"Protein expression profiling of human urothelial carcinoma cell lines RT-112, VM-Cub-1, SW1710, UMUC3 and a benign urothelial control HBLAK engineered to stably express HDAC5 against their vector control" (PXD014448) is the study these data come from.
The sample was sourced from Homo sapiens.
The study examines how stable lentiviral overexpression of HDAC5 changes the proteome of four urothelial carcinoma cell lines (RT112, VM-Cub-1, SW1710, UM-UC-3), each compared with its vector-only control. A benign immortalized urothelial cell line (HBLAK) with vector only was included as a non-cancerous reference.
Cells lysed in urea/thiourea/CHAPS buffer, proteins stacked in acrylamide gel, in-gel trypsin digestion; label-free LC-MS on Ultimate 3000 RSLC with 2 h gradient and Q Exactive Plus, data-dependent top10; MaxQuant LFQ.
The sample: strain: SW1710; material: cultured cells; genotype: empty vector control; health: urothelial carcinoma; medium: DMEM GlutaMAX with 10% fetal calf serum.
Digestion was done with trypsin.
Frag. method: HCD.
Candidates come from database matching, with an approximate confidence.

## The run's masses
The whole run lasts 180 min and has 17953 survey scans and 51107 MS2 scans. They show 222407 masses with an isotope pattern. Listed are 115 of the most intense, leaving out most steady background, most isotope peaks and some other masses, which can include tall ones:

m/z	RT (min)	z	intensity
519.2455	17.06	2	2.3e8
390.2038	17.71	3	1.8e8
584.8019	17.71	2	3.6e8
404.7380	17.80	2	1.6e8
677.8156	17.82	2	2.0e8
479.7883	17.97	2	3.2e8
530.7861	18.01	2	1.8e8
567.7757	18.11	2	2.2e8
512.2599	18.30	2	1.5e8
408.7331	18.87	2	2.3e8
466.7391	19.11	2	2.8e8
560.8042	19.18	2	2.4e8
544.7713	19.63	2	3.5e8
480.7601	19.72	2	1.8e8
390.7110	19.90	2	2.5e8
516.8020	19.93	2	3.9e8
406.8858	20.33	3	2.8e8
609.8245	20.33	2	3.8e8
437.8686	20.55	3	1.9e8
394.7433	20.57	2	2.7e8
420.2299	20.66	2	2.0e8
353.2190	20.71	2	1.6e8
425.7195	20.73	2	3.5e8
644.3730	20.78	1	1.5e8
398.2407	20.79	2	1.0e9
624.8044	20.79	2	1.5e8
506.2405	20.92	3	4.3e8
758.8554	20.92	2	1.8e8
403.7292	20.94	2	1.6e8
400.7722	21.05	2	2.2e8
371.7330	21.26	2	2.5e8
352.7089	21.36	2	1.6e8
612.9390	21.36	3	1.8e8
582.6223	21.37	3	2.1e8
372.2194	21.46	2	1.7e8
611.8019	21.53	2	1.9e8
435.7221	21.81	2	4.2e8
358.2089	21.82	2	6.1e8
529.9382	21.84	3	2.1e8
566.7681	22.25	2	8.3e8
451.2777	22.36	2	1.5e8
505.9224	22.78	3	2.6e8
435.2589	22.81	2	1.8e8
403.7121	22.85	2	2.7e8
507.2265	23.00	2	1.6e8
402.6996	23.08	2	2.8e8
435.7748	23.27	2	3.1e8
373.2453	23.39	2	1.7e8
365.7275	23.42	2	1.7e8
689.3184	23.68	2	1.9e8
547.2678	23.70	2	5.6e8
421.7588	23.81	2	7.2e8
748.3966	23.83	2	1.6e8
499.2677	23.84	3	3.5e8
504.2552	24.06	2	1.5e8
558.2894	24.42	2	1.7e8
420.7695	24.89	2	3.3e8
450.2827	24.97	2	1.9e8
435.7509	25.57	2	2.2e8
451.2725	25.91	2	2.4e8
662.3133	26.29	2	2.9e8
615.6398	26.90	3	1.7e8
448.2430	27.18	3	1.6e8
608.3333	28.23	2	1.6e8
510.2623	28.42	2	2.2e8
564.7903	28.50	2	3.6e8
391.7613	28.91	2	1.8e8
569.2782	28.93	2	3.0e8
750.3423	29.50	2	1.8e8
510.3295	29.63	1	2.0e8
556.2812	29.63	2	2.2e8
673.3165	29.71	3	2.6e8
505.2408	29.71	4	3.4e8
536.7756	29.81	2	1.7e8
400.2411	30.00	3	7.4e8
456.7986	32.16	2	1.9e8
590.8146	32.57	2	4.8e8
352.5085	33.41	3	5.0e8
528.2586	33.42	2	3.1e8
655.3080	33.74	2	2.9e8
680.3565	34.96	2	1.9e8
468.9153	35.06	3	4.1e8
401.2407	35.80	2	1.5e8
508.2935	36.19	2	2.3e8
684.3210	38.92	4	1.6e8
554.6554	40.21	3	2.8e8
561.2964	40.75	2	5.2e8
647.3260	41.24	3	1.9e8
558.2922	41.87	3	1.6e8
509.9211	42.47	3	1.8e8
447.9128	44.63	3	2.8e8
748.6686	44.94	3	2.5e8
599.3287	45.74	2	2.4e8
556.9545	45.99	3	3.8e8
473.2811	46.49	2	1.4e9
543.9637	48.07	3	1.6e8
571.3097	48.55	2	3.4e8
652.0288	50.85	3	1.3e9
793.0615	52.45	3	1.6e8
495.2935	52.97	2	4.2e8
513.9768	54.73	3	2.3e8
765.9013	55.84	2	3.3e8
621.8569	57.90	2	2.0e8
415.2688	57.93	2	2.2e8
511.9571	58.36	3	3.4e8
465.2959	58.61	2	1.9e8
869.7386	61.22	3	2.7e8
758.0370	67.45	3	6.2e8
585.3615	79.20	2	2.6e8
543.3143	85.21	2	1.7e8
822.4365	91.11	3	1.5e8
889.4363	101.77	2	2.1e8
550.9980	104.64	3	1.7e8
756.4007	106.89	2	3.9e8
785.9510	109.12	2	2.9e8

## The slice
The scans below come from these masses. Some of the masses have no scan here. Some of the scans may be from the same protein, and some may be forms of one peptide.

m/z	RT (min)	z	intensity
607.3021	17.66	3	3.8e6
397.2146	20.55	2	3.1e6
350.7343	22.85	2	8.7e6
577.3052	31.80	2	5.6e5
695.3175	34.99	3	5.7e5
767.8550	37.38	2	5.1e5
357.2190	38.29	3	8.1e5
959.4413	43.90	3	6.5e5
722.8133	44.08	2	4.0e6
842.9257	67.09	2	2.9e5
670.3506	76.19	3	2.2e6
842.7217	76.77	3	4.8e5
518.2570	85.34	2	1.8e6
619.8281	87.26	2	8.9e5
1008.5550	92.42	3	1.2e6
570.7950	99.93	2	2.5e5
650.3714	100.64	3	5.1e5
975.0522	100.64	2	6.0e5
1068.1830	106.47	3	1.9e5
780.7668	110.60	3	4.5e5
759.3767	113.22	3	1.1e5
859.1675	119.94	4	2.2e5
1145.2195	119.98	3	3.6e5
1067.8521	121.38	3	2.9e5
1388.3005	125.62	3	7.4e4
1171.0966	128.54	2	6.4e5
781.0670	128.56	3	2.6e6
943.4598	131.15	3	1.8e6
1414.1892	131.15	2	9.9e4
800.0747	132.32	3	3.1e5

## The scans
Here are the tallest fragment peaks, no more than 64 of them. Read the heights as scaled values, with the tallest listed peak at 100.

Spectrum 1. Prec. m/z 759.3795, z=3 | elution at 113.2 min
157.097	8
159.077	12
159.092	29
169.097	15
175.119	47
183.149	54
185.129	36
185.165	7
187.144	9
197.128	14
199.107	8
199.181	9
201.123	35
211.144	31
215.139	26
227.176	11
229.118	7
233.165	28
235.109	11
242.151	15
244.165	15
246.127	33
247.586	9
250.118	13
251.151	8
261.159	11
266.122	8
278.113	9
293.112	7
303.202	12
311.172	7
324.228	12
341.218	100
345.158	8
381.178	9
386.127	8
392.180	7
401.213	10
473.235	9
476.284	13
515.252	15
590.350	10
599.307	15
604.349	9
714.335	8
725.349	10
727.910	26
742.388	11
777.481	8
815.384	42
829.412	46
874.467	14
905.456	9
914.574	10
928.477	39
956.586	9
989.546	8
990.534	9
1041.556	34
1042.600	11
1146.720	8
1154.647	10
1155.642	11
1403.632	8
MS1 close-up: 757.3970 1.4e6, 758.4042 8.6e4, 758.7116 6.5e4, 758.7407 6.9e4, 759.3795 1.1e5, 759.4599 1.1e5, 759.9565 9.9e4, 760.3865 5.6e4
Fragment ions: y1 (175.119), b2 (185.129), b3 (242.151), b4 (341.218), b9-H2O (725.349)
Candidates, best first:
- ALGVGGAGC(cam)GVQGLASLARNC(cam)MR isolated at M+1 (0.60)

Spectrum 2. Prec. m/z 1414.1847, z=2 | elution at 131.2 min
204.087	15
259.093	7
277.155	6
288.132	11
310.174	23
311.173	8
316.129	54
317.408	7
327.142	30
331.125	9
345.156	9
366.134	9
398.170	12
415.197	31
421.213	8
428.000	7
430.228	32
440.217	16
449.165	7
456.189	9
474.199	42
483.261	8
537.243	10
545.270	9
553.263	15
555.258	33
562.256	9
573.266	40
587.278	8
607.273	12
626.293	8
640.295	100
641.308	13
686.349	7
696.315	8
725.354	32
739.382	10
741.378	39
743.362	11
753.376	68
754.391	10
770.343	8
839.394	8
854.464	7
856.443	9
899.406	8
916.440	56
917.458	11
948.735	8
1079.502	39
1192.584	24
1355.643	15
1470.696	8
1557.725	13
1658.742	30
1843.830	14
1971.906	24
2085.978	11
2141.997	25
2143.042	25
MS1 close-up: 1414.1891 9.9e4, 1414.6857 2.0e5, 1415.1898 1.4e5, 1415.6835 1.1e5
Fragment ions: y2 (310.174), y4 (553.263), y5 (640.295), y6 (753.376), y7 (916.440), y8 (1079.502), y9 (1192.584), y10 (1355.643), y11 (1470.696), y12 (1557.725), y13 (1658.742), y16 (1971.906), y18 (2141.997), b3 (345.156), b4 (474.199), b5 (573.266), b6 (686.349), b7 (743.362), b8 (856.443), y3-H2O (421.213), y7-NH3 (899.406), y12-H2O^2 (770.343), b3-H2O (327.142), b4-H2O (456.189), b5-H2O (555.258), b7-H2O (725.354), a5 (545.270), int(YL) (277.155), int(TW) (288.132), int(WE) (316.129), int(SNE) (331.125), int(WEV) (415.197), int(YLY) (440.217)
Candidates, best first:
- GTWEVIGIEALTSDYLYYISNEYK (0.99)

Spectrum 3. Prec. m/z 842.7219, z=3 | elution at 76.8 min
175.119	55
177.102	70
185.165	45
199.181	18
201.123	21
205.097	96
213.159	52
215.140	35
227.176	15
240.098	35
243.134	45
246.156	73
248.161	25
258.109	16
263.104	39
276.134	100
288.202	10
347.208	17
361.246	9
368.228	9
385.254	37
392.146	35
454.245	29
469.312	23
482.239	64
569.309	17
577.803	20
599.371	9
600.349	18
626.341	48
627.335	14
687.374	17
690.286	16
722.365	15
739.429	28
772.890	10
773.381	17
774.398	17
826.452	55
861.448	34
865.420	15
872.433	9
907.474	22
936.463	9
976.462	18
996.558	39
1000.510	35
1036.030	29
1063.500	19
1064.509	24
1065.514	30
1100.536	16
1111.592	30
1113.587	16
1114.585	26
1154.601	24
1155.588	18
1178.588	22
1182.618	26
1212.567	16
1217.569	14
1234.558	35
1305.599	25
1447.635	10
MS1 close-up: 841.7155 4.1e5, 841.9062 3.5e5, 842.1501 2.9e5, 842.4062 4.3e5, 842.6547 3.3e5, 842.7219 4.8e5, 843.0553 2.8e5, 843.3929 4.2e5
Fragment ions: y1 (175.119), y2 (288.202), y3 (385.254), y5 (600.349), y6 (687.374), y7 (774.398), y8 (861.448), y9 (976.462), y10 (1063.500), y12 (1234.558), y13 (1305.599), b2 (258.109), b6 (690.286), y3-NH3 (368.228), b2-H2O (240.098), y10 iso1 (1064.509), y10 iso2 (1065.514)
Candidates, best first:
- EQFGNNPFSSLAGNSDSSSSQPLR (0.99)

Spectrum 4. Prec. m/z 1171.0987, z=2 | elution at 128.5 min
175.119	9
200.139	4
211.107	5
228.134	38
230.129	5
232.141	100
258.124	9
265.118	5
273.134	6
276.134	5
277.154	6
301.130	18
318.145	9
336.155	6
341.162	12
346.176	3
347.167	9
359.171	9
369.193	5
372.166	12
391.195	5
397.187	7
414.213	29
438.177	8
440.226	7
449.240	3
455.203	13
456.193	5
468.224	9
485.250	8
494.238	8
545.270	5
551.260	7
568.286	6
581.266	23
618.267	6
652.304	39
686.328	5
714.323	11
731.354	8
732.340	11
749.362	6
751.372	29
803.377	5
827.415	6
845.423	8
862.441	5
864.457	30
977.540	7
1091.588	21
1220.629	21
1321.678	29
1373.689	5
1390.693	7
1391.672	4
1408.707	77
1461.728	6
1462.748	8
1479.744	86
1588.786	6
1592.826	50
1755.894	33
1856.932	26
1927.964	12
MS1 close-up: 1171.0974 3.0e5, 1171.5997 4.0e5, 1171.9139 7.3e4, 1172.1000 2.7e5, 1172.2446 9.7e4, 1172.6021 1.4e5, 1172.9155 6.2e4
Fragment ions: y1 (175.119), y2 (232.141), y3 (347.167), y4 (494.238), y5 (581.266), y6 (652.304), y7 (751.372), y8 (864.457), y9 (977.540), y10 (1091.588), y11 (1220.629), y12 (1321.678), y13 (1408.707), y14 (1479.744), y15 (1592.826), y16 (1755.894), y17 (1856.932), y18 (1927.964), b2 (228.134), b3 (414.213), b4 (485.250), b6 (749.362), b7 (862.441), y13-H2O (1390.693), y13-NH3 (1391.672), y14-H2O (1461.728), b2-NH3 (211.107), b3-NH3 (397.187), b4-NH3 (468.224), b5-H2O (568.286), b6-H2O (731.354), b6-NH3 (732.340), b7-NH3 (845.423), a2 (200.139), int(WA-CO) (230.129), int(WA) (258.124), int(TY) (265.118), int(NW-CO) (273.134), int(YL) (277.154), int(NW) (301.130), int(ATY-H2O) (318.145), int(ATY) (336.155), int(WAT-H2O) (341.162), int(WAT) (359.171), int(NWA) (372.166), int(ATYL) (449.240)
Candidates, best first:
- LNWATYLASTENIIVASFDGR (0.99)

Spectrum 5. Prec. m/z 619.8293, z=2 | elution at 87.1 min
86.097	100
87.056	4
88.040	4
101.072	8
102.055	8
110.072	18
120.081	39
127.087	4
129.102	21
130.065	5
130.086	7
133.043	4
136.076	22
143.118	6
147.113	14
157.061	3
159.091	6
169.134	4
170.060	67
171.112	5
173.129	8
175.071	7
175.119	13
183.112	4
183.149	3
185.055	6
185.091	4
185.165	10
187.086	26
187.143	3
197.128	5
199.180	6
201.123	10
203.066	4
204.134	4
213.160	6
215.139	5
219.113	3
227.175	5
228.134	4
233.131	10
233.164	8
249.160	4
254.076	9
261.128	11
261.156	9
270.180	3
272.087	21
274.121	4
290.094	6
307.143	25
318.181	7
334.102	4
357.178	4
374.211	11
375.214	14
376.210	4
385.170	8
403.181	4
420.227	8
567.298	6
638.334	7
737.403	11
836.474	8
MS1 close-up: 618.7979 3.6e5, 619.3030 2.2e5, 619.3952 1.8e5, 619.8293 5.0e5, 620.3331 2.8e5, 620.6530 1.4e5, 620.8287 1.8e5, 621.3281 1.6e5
Fragment ions: y1 (147.113), y2 (307.143), y3 (420.227), y4 (567.298), y5 (638.334), y6 (737.403), y7 (836.474), b2 (203.066), b3 (290.094), b4 (403.181), y1-H2O (129.102), y1-NH3 (130.086), b2-H2O (185.055), b3-H2O (272.087), b4-H2O (385.170), a1 (88.040), a2 (175.071), int(VA-CO) (143.118), int(VA) (171.112), int(SL-CO) (173.129), int(SL-H2O) (183.112), int(LV-CO) (185.165), int(SL) (201.123), int(LV) (213.160), int(AF) (219.113), int(VVA) (270.180), int(IC(cam)) (274.121), int(VAF) (318.181), imm L/I (86.097), imm F (120.081), imm C(cam) (133.043)
Candidates, best first:
- DSSLVVAFIC(cam)K (0.99)

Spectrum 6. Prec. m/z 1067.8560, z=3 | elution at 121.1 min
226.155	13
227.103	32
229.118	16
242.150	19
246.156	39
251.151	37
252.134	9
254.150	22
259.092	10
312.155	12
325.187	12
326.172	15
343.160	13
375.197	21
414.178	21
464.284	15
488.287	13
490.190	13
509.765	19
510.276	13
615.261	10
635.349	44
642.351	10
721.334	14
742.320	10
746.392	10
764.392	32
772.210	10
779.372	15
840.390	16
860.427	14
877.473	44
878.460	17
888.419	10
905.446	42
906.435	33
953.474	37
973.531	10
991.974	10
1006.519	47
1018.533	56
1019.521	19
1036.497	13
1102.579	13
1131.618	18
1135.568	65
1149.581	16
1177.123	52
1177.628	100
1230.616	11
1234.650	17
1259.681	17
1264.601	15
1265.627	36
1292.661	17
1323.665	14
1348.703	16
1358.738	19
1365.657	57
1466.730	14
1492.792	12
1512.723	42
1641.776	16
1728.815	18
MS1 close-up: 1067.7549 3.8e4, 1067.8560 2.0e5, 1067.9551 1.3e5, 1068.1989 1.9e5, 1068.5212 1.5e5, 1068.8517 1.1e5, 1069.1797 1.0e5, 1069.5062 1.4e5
Fragment ions: y2 (246.156), y3 (375.197), y4 (488.287), y5 (635.349), y6 (764.392), y7 (877.473), y8 (1006.519), y9 (1135.568), y10 (1264.601), y11 (1365.657), y12 (1512.723), y13 (1641.776), y14 (1728.815), b2 (251.151), b8 (905.446), b9 (1018.533), b9^2 (509.765), b10 (1131.618), b11 (1259.681), b12 (1358.738), y6-H2O (746.392), b8-NH3 (888.419), int(DL) (229.118), int(LQ) (242.150), int(EE) (259.092), int(PDL) (326.172), int(QVD) (343.160)
Candidates, best first:
- LHPDLQSNLLQVDSEFTEEEIEFLEAR (0.99)

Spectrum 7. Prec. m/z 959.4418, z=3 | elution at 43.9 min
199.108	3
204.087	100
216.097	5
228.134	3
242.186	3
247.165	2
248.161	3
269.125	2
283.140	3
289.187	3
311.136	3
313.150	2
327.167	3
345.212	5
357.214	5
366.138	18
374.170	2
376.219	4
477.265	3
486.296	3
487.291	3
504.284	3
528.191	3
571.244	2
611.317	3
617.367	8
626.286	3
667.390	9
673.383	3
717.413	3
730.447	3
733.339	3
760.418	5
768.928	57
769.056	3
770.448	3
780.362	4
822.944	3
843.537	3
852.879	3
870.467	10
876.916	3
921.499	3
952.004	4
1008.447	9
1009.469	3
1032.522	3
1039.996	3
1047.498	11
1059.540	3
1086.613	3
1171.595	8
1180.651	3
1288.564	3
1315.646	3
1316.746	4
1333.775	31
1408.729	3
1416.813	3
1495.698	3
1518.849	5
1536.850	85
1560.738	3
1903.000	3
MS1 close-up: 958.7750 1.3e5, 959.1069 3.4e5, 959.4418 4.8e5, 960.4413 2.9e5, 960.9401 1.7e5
Fragment ions: y2 (248.161), y6 (717.413), b2 (242.186), b3 (357.214), b4 (504.284), b5 (617.367), b6 (730.447), b7 (843.537), b9 (1086.613), HexNAc oxonium (204.087), HexHexNAc oxonium (366.138), Hex2HexNAc oxonium (528.191), Y0^2 (667.390), Y1^2 (768.928), Y2^2 (870.467), Y4^2 (1032.522), Y0 (1333.775), Y1 (1536.850), int(LN) (228.134)
Candidates, best first:
- KLDFIILN(HexNAc2Hex7)ETK isolated at M+2 (0.90)

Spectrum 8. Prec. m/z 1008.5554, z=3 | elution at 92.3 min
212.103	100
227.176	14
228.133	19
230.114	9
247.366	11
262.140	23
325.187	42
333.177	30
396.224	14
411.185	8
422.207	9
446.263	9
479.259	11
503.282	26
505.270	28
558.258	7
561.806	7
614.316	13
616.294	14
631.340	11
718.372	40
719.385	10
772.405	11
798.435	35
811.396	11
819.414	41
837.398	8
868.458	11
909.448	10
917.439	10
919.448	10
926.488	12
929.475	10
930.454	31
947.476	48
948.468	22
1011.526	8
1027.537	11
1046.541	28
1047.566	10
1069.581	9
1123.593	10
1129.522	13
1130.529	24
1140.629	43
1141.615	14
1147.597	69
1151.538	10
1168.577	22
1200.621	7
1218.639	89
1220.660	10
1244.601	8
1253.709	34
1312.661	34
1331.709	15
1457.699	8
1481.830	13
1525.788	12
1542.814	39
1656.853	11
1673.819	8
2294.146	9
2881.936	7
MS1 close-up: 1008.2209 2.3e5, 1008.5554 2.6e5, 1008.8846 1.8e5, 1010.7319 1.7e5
Fragment ions: none made
Candidates, best first: no confident match

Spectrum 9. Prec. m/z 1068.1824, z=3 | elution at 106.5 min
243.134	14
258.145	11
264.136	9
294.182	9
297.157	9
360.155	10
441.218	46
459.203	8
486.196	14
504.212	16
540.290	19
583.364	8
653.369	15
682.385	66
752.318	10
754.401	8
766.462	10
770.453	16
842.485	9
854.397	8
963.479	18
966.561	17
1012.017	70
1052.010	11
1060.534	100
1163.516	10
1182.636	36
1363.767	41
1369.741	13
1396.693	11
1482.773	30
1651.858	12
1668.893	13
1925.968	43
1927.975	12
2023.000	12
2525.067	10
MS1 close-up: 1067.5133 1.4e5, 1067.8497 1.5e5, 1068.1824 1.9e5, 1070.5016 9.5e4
Fragment ions: y3 (441.218), y4 (540.290), y5 (653.369), y6 (766.462), y8 (966.561), y10 (1182.636), y13 (1482.773), y14 (1668.893), y16 (1925.968), y16^2 (963.479), y17 (2023.000), y17^2 (1012.017), y18^2 (1060.534), y14-NH3 (1651.858), y18-NH3^2 (1052.010), b3-H2O (360.155), b5-H2O (504.212), int(LE) (243.134), int(GSL) (258.145), int(PPPC(cam)WN) (752.318)
Candidates, best first:
- ETFGSLEETSPPPC(cam)WNSVTDSLLLVHER isolated at M+2 (0.90)

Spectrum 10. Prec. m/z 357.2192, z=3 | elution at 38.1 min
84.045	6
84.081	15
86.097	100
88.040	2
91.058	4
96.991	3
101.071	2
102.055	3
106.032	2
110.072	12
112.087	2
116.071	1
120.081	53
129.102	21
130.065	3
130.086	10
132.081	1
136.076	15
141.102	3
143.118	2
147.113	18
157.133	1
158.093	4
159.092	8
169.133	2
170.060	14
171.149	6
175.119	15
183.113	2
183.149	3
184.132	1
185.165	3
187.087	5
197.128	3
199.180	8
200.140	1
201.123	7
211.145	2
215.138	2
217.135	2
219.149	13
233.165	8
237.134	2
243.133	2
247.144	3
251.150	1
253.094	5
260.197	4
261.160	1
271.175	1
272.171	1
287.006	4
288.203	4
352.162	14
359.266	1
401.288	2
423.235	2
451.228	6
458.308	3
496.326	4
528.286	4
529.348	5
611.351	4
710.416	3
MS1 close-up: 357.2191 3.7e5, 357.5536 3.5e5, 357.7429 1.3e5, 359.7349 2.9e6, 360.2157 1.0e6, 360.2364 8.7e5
Fragment ions: y1 (147.113), y2 (260.197), y3 (359.266), y4 (496.326), y5 (611.351), y6 (710.416), b2 (261.160), y1-H2O (129.102), y1-NH3 (130.086), a2 (233.165), int(FV-CO) (219.149), int(HV) (237.134), int(FV) (247.144), int(DH) (253.094), int(VDH) (352.162), int(VVDH) (451.228), imm K-NH3 (84.081), imm L/I (86.097), imm D (88.040), imm H (110.072), imm F (120.081)
Candidates, best first:
- LFVVDHVIK (0.99)

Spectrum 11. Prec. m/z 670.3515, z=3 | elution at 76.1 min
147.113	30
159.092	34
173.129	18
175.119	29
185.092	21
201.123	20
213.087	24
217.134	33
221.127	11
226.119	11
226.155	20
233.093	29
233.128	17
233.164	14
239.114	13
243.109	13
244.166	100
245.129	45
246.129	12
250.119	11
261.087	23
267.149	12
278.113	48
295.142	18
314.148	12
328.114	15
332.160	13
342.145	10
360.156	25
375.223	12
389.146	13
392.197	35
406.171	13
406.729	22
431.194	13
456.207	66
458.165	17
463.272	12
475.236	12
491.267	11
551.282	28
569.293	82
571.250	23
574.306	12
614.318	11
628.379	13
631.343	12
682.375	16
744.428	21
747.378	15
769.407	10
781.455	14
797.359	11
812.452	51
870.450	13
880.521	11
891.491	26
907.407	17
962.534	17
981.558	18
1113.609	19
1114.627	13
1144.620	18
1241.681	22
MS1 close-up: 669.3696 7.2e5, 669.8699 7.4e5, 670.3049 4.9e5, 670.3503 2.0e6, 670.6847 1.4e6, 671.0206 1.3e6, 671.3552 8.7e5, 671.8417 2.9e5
Fragment ions: y1 (147.113), y2 (244.166), y7 (812.452), y7^2 (406.729), y8^2 (463.272), y10 (1113.609), b2 (278.113), b3 (406.171), b6 (797.359), y2-H2O (226.155), b2-NH3 (261.087), b3-NH3 (389.146), a2 (250.119), int(PDD) (328.114), int(PFF) (392.197), int(PDDK) (456.207), int(PFFV) (491.267), int(PDDKI) (569.293)
Candidates, best first:
- YNQPFFVTSLPDDKIPK (0.99)

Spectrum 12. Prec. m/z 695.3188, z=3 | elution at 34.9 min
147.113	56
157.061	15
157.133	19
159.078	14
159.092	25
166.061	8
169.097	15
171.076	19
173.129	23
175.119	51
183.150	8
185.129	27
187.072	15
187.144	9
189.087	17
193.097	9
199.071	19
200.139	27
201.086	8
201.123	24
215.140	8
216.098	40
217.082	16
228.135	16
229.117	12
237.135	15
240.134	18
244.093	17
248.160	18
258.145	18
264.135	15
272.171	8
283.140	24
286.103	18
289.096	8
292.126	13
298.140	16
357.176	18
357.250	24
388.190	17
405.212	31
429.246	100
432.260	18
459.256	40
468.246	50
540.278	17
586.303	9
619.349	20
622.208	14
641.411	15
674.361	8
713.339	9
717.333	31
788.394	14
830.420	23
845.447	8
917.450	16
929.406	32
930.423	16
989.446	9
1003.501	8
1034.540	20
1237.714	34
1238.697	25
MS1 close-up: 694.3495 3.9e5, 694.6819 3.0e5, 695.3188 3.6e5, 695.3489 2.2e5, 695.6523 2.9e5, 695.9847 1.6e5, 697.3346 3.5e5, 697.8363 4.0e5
Fragment ions: y1 (147.113), y4 (429.246), y6 (717.333), y7 (830.420), y8 (917.450), b2 (292.126), b3 (405.212), y2-NH3 (258.145), y5-NH3 (540.278), b3-NH3 (388.190), b8-H2O (989.446), a2 (264.135), int(QPG) (283.140)
Candidates, best first:
- QYLINSQC(cam)C(cam)SLC(cam)QPGQK (0.90)

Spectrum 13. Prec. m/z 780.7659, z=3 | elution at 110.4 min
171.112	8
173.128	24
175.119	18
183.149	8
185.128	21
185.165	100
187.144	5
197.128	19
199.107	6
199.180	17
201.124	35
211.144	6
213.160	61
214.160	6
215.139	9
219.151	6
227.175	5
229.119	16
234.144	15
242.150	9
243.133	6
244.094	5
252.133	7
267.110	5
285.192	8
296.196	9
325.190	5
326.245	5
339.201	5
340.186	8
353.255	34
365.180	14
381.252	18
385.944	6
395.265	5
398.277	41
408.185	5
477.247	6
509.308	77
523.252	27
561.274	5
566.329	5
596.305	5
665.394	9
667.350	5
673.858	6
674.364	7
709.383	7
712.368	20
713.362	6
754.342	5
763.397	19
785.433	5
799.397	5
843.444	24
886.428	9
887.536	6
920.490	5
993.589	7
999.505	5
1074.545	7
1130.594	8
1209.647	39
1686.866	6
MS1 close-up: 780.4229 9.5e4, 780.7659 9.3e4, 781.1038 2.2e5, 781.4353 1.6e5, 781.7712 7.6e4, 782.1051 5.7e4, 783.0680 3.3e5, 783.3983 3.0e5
Fragment ions: y2 (234.144), y6 (712.368), y7 (799.397), y8 (886.428), y9 (999.505), y11 (1209.647), y12^2 (673.858), y15^2 (843.444), b2 (213.160), b3 (326.245), b10^2 (566.329), b4-H2O (395.265), a2 (185.165), int(LEP) (340.186), int(PLEH) (477.247), y12^2 iso1 (674.364)
Candidates, best first:
- LVLSLEPLEHPLISSPSFFSK (0.99)

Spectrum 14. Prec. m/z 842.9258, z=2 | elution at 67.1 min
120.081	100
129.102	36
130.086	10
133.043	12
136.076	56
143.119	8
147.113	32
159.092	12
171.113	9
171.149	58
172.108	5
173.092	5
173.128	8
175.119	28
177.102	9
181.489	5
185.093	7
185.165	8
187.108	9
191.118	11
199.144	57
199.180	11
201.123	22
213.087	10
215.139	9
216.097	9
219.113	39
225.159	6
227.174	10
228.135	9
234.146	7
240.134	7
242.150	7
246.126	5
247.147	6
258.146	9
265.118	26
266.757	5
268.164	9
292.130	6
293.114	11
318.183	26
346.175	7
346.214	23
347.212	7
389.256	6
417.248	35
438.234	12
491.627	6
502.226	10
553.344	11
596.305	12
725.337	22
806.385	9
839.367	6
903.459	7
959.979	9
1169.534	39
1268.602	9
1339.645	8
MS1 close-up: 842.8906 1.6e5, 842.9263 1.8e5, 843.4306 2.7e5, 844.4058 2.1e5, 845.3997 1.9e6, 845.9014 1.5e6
Fragment ions: y1 (147.113), y3 (438.234), y5 (596.305), y6 (725.337), y10 (1169.534), y11 (1268.602), y12 (1339.645), b2 (199.144), b3 (346.214), b4 (417.248), y1-H2O (129.102), y1-NH3 (130.086), y2-NH3 (258.146), a2 (171.149), a4 (389.256), int(AV-CO) (143.119), int(AV) (171.113), int(VS) (187.108), int(FA-CO) (191.118), int(FA) (219.113), int(VF) (247.147), int(TY) (265.118), int(YQ) (292.130), int(VFA) (318.183), imm F (120.081), imm Y (136.076)
Candidates, best first:
- VVFAVSDLEEGTYQK (0.99)

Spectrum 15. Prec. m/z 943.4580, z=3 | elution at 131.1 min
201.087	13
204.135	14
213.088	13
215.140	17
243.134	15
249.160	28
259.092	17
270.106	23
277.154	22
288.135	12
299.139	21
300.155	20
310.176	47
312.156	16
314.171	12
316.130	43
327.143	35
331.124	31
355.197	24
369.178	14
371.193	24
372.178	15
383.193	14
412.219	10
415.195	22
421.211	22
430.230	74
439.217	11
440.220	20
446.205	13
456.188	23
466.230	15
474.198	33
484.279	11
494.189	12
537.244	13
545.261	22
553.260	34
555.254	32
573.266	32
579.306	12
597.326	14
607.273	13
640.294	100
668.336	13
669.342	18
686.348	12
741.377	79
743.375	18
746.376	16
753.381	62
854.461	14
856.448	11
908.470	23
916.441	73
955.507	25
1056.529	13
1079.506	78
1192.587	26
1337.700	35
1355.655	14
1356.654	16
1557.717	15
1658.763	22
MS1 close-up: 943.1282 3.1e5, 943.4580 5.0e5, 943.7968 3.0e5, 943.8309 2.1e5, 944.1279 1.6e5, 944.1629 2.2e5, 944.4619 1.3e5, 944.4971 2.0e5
Fragment ions: y2 (310.176), y3 (439.217), y4 (553.260), y5 (640.294), y6 (753.381), y7 (916.441), y8 (1079.506), y9 (1192.587), y10 (1355.655), y12 (1557.717), y13 (1658.763), b4 (474.198), b5 (573.266), b6 (686.348), b7 (743.375), b8 (856.448), b10 (1056.529), y3-H2O (421.211), b3-H2O (327.143), b4-H2O (456.188), b5-H2O (555.254), b6-H2O (668.336), a4 (446.205), int(EA) (201.087), int(LT) (215.140), int(IE) (243.134), int(YL-CO) (249.160), int(YL) (277.154), int(TW) (288.135), int(GIE) (300.155), int(IEA) (314.171), int(WE) (316.130), int(SNE) (331.124), int(GIEA) (371.193), int(WEV) (415.195), int(YLY) (440.220), int(SNEY) (494.189), b6-H2O iso1 (669.342), y10 iso1 (1356.654)
Candidates, best first:
- GTWEVIGIEALTSDYLYYISNEYK isolated at M+1 (0.99)

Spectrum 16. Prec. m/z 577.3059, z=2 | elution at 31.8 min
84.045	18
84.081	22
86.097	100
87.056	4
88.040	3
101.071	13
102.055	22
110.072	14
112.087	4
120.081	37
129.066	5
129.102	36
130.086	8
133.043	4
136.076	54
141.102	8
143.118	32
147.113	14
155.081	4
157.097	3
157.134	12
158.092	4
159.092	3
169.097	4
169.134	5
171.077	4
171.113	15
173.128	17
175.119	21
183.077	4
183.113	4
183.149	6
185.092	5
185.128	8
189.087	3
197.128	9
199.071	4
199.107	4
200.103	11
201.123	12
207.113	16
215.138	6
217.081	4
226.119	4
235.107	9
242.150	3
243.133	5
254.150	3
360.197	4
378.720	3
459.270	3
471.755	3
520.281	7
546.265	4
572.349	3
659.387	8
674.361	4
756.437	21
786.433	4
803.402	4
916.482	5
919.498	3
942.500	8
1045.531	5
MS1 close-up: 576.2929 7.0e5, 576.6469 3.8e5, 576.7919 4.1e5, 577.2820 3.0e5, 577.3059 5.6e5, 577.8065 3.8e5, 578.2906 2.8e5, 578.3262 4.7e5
Fragment ions: y1 (175.119), y3 (360.197), y4 (459.270), y5 (572.349), y6 (659.387), y7 (756.437), y7^2 (378.720), y8 (919.498), b2 (235.107), y1-NH3 (158.092), a2 (207.113), imm L/I (86.097), imm N (87.056), imm R-NH3 (112.087), imm Y (136.076)
Candidates, best first:
- AYYPSIVANR (0.99)

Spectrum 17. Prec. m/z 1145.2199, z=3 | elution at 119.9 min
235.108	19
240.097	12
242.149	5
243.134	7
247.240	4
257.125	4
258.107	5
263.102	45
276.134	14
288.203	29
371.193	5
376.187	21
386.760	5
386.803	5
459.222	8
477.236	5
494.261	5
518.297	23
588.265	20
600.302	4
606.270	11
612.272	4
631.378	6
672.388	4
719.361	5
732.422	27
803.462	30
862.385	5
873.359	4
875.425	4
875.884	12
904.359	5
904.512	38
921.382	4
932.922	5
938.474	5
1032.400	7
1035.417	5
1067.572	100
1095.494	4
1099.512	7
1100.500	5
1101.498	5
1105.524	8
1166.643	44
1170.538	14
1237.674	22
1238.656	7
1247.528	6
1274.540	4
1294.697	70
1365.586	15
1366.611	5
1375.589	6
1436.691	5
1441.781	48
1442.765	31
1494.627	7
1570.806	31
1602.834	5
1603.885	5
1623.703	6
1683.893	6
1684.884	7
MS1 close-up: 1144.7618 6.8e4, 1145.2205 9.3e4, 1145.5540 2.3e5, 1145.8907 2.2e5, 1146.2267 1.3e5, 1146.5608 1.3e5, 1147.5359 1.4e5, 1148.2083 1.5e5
Fragment ions: y2 (288.203), y4 (518.297), y5 (631.378), y6 (732.422), y7 (803.462), y8 (904.512), y9 (1067.572), y10 (1166.643), y11 (1237.674), y12 (1294.697), y13 (1441.781), y14 (1570.806), y15 (1683.893), b2 (263.102), b3 (376.187), b4 (477.236), b5 (606.270), b6 (719.361), b11 (1365.586), b12 (1494.627), b14^2 (875.884), b4-H2O (459.222), b5-H2O (588.265), a2 (235.108), int(QE-H2O) (240.097), int(QL) (242.149), int(EI) (243.134), int(QQ) (257.125), int(QE) (258.107), int(FGA) (276.134), int(QLE) (371.193), y15 iso1 (1684.884)
Candidates, best first:
- DFITEIC(cam)KDDQEQQLEFGAVYTATITEIR (0.99)

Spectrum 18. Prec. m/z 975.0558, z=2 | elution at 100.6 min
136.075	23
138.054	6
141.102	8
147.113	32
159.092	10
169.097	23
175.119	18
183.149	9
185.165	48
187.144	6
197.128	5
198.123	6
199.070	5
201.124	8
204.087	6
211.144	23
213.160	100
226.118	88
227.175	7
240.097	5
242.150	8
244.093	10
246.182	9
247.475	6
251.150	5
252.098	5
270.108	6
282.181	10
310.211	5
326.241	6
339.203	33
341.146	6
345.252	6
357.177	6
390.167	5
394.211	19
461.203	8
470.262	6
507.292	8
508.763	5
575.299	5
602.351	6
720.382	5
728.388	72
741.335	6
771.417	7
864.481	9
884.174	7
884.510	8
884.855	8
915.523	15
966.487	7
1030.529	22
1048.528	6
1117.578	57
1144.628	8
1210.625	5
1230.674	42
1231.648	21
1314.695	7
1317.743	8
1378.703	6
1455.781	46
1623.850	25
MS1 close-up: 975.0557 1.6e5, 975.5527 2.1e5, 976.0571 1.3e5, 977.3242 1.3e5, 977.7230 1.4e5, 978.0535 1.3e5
Fragment ions: y1 (147.113), y2 (246.182), y3 (345.252), y5 (602.351), y8 (915.523), y9 (1030.529), y10 (1117.578), y11 (1230.674), y13 (1455.781), y13^2 (728.388), y15 (1623.850), b2 (213.160), b3 (326.241), a2 (185.165), int(PA-CO) (141.102), int(PA) (169.097), int(LP-CO) (183.149), int(PQ-CO) (198.123), int(IS) (201.124), int(LP) (211.144), int(PQ) (226.118), int(QI) (242.150), int(LPA) (282.181), int(VLP) (310.211), int(PQI) (339.203), int(QEV) (357.177), int(PAPQ) (394.211), int(LQEV) (470.262), int(PAPQI) (507.292)
Candidates, best first:
- LVLPAPQISDAELQEVVK (0.99)

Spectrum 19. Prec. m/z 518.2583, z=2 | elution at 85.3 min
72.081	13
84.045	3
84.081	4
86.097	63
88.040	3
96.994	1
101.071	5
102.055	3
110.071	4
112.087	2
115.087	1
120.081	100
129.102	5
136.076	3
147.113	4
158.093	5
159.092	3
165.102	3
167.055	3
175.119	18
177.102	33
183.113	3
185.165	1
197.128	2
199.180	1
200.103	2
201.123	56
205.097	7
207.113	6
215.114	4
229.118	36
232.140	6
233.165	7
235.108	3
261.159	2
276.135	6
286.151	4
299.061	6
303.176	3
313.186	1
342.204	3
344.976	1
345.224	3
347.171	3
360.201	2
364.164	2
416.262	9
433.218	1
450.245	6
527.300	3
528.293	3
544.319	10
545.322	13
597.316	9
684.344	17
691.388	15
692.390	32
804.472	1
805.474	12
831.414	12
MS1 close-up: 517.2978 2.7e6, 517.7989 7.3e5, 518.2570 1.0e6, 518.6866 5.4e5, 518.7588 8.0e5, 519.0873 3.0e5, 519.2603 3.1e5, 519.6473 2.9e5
Fragment ions: y1 (175.119), y2 (303.176), y3 (450.245), y4 (597.316), y5 (684.344), y6 (831.414), b2 (205.097), y1-NH3 (158.093), y2-NH3 (286.151), y3-NH3 (433.218), a2 (177.102), imm Q-NH3 (84.045), imm Q (101.071), imm R-NH3 (112.087), imm F (120.081)
Candidates, best first:
- GFFSFFQR (0.99)
Likely also present: DLLFQALGR (2+, m/z 516.80): b2 (229.118), y2 (232.140), b3 (342.204), y3 (345.224), y4 (416.262), y5 (544.319), y6 (691.388), y7 (804.472)

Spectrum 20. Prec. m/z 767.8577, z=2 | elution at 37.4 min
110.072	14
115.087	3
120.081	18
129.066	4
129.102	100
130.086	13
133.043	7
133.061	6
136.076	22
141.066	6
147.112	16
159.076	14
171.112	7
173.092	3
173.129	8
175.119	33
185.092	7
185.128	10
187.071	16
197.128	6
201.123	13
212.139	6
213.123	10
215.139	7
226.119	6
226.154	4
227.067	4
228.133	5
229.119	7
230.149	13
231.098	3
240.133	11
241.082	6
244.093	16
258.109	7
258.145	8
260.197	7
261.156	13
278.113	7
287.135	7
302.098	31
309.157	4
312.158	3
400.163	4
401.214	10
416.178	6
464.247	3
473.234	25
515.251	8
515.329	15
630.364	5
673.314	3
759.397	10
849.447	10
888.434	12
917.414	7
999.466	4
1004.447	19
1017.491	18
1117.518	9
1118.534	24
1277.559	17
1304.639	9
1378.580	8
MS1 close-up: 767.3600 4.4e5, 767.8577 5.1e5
Fragment ions: y1 (175.119), y3 (401.214), y7 (917.414), y8 (1004.447), y10 (1277.559), b2 (258.145), y2-NH3 (287.135), b2-H2O (240.133), b3-H2O (400.163), a1 (129.102), a2 (230.149), imm C(cam) (133.043)
Candidates, best first:
- (cam)-VTC(cam)LSC(cam)ELNPER (0.70)

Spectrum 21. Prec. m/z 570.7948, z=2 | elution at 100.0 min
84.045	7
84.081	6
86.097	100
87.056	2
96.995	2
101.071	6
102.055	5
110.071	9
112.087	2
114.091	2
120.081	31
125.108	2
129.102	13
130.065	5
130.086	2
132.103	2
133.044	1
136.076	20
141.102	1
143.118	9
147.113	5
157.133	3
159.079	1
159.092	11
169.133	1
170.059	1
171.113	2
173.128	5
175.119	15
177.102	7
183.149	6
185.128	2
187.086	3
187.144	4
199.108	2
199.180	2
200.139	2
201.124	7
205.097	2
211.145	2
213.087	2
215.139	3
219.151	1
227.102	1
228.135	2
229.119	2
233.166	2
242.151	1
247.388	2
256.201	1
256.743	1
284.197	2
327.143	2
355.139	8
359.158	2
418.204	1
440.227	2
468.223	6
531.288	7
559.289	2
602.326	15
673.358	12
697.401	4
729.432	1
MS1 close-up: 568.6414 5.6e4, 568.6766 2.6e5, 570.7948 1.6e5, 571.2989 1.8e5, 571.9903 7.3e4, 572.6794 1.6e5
Fragment ions: y1 (175.119), y3 (418.204), y4 (531.288), y5 (602.326), y6 (673.358), b3 (355.139), b4 (468.223), a1 (84.045), a3 (327.143), a4 (440.227), int(LA-CO) (157.133), int(LA) (185.128), int(LQ) (242.151), imm L/I (86.097), imm Q (101.071), imm R-NH3 (112.087), imm W (159.092)
Candidates, best first:
- (pyro)-QGWLAALQDR (0.99)

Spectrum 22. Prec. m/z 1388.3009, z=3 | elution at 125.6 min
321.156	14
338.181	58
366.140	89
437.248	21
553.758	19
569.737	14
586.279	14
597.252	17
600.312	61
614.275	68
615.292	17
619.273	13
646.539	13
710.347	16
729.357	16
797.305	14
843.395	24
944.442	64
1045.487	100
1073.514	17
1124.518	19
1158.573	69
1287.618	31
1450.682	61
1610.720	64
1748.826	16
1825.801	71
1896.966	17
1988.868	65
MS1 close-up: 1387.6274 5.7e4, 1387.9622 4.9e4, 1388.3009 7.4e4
Fragment ions: y2 (338.181), y3 (437.248), y4 (600.312), y5 (729.357), y6 (843.395), y7 (944.442), y8 (1045.487), y9 (1158.573), y10 (1287.618), y11 (1450.682), y12 (1610.720), y14 (1825.801), y15 (1988.868), b5 (614.275), y2-NH3 (321.156), b5-NH3 (597.252), a5 (586.279)
Candidates, best first:
- NLEQEISFDFGPNGEFAYLYSQC(cam)YELTTNEYVYR isolated at M+3 (0.70)
- NLEQEISFDFGPN(deam)GEFAYLYSQC(cam)YELTTNEYVYR isolated at M+2 (0.20)

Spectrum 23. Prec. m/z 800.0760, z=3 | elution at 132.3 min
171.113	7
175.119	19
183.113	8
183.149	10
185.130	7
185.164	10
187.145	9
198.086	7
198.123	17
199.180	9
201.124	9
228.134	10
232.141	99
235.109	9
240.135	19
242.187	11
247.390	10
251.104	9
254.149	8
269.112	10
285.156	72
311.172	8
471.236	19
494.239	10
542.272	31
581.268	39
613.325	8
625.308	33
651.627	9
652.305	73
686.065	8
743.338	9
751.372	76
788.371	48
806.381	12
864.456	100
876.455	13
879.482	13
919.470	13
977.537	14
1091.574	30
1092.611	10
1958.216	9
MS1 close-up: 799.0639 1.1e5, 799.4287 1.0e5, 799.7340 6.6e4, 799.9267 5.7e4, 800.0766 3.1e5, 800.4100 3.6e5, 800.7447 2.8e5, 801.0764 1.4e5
Against scan 4, the neutral mass is about 57.02 Da heavier. Recurring here: that scan's y2, y4, y5, y6, y7, y8, y9 and y10. Shifted by that mass: scan 4's b2 to 285.156, b3 to 471.236, b4 to 542.272, b6 to 806.381, b7 to 919.470.
Fragment ions: y1 (175.119), y2 (232.141), y4 (494.239), y5 (581.268), y6 (652.305), y7 (751.372), y8 (864.456), y9 (977.537), y10 (1091.574), b1 (171.113), b2 (285.156), b3 (471.236), b4 (542.272), b6 (806.381), b7 (919.470), b5-H2O (625.308), b6-H2O (788.371), int(LA) (185.130), int(NI) (228.134), int(SF) (235.109)
Candidates, best first:
- (cam)-LNWATYLASTENIIVASFDGR (0.90)

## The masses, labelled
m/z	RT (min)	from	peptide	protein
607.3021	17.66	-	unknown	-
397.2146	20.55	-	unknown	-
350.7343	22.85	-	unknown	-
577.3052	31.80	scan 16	AYYPSIVANR	ABCC1
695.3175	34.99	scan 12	QYLINSQC(cam)C(cam)SLC(cam)QPGQK	CD40
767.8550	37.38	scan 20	(cam)-VTC(cam)LSC(cam)ELNPER (uncertain)	DPP4, if the peptide is right
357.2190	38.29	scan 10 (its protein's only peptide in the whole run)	LFVVDHVIK	USP48 (rests on one peptide)
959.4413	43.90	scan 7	KLDFIILN(HexNAc2Hex7)ETK isolated at M+2	DPP4
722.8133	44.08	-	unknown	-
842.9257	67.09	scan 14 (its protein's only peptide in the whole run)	VVFAVSDLEEGTYQK	GDAP2 (rests on one peptide)
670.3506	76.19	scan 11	YNQPFFVTSLPDDKIPK	TPP2
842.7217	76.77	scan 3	EQFGNNPFSSLAGNSDSSSSQPLR	UBQLN4
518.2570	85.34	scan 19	GFFSFFQR	COBLL1
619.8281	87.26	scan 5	DSSLVVAFIC(cam)K	ELAC2
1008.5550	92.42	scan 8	unknown	-
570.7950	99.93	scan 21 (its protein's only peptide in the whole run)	(pyro)-QGWLAALQDR	NRM (rests on one peptide)
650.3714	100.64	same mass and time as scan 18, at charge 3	LVLPAPQISDAELQEVVK	CDC5L
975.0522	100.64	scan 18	LVLPAPQISDAELQEVVK	CDC5L
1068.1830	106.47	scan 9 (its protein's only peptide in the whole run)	ETFGSLEETSPPPC(cam)WNSVTDSLLLVHER isolated at M+2	ZNF618 (rests on one peptide)
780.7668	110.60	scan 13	LVLSLEPLEHPLISSPSFFSK	RIF1
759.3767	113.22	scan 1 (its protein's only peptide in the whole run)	ALGVGGAGC(cam)GVQGLASLARNC(cam)MR isolated at M+1 (uncertain)	FBXO41, if the peptide is right (rests on one peptide)
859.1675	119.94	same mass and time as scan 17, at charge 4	DFITEIC(cam)KDDQEQQLEFGAVYTATITEIR	PNPT1
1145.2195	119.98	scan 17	DFITEIC(cam)KDDQEQQLEFGAVYTATITEIR	PNPT1
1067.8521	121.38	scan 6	LHPDLQSNLLQVDSEFTEEEIEFLEAR	GGT7
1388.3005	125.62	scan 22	NLEQEISFDFGPNGEFAYLYSQC(cam)YELTTNEYVYR isolated at M+3 (uncertain)	PRKCSH
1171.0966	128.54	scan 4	LNWATYLASTENIIVASFDGR	DPP4
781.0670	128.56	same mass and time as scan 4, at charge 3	LNWATYLASTENIIVASFDGR	DPP4
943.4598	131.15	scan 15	GTWEVIGIEALTSDYLYYISNEYK isolated at M+1	DPP4
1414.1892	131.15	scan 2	GTWEVIGIEALTSDYLYYISNEYK	DPP4
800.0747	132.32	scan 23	(cam)-LNWATYLASTENIIVASFDGR	DPP4

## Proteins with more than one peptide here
- Scans 2, 4, 7, 15 and 23: 3 peptides of Dipeptidyl peptidase 4 (DPP4, P27487). These scans cover residues 400-423, 513-523 and 561-581 of its 766 residues. Scan 20 may belong here too.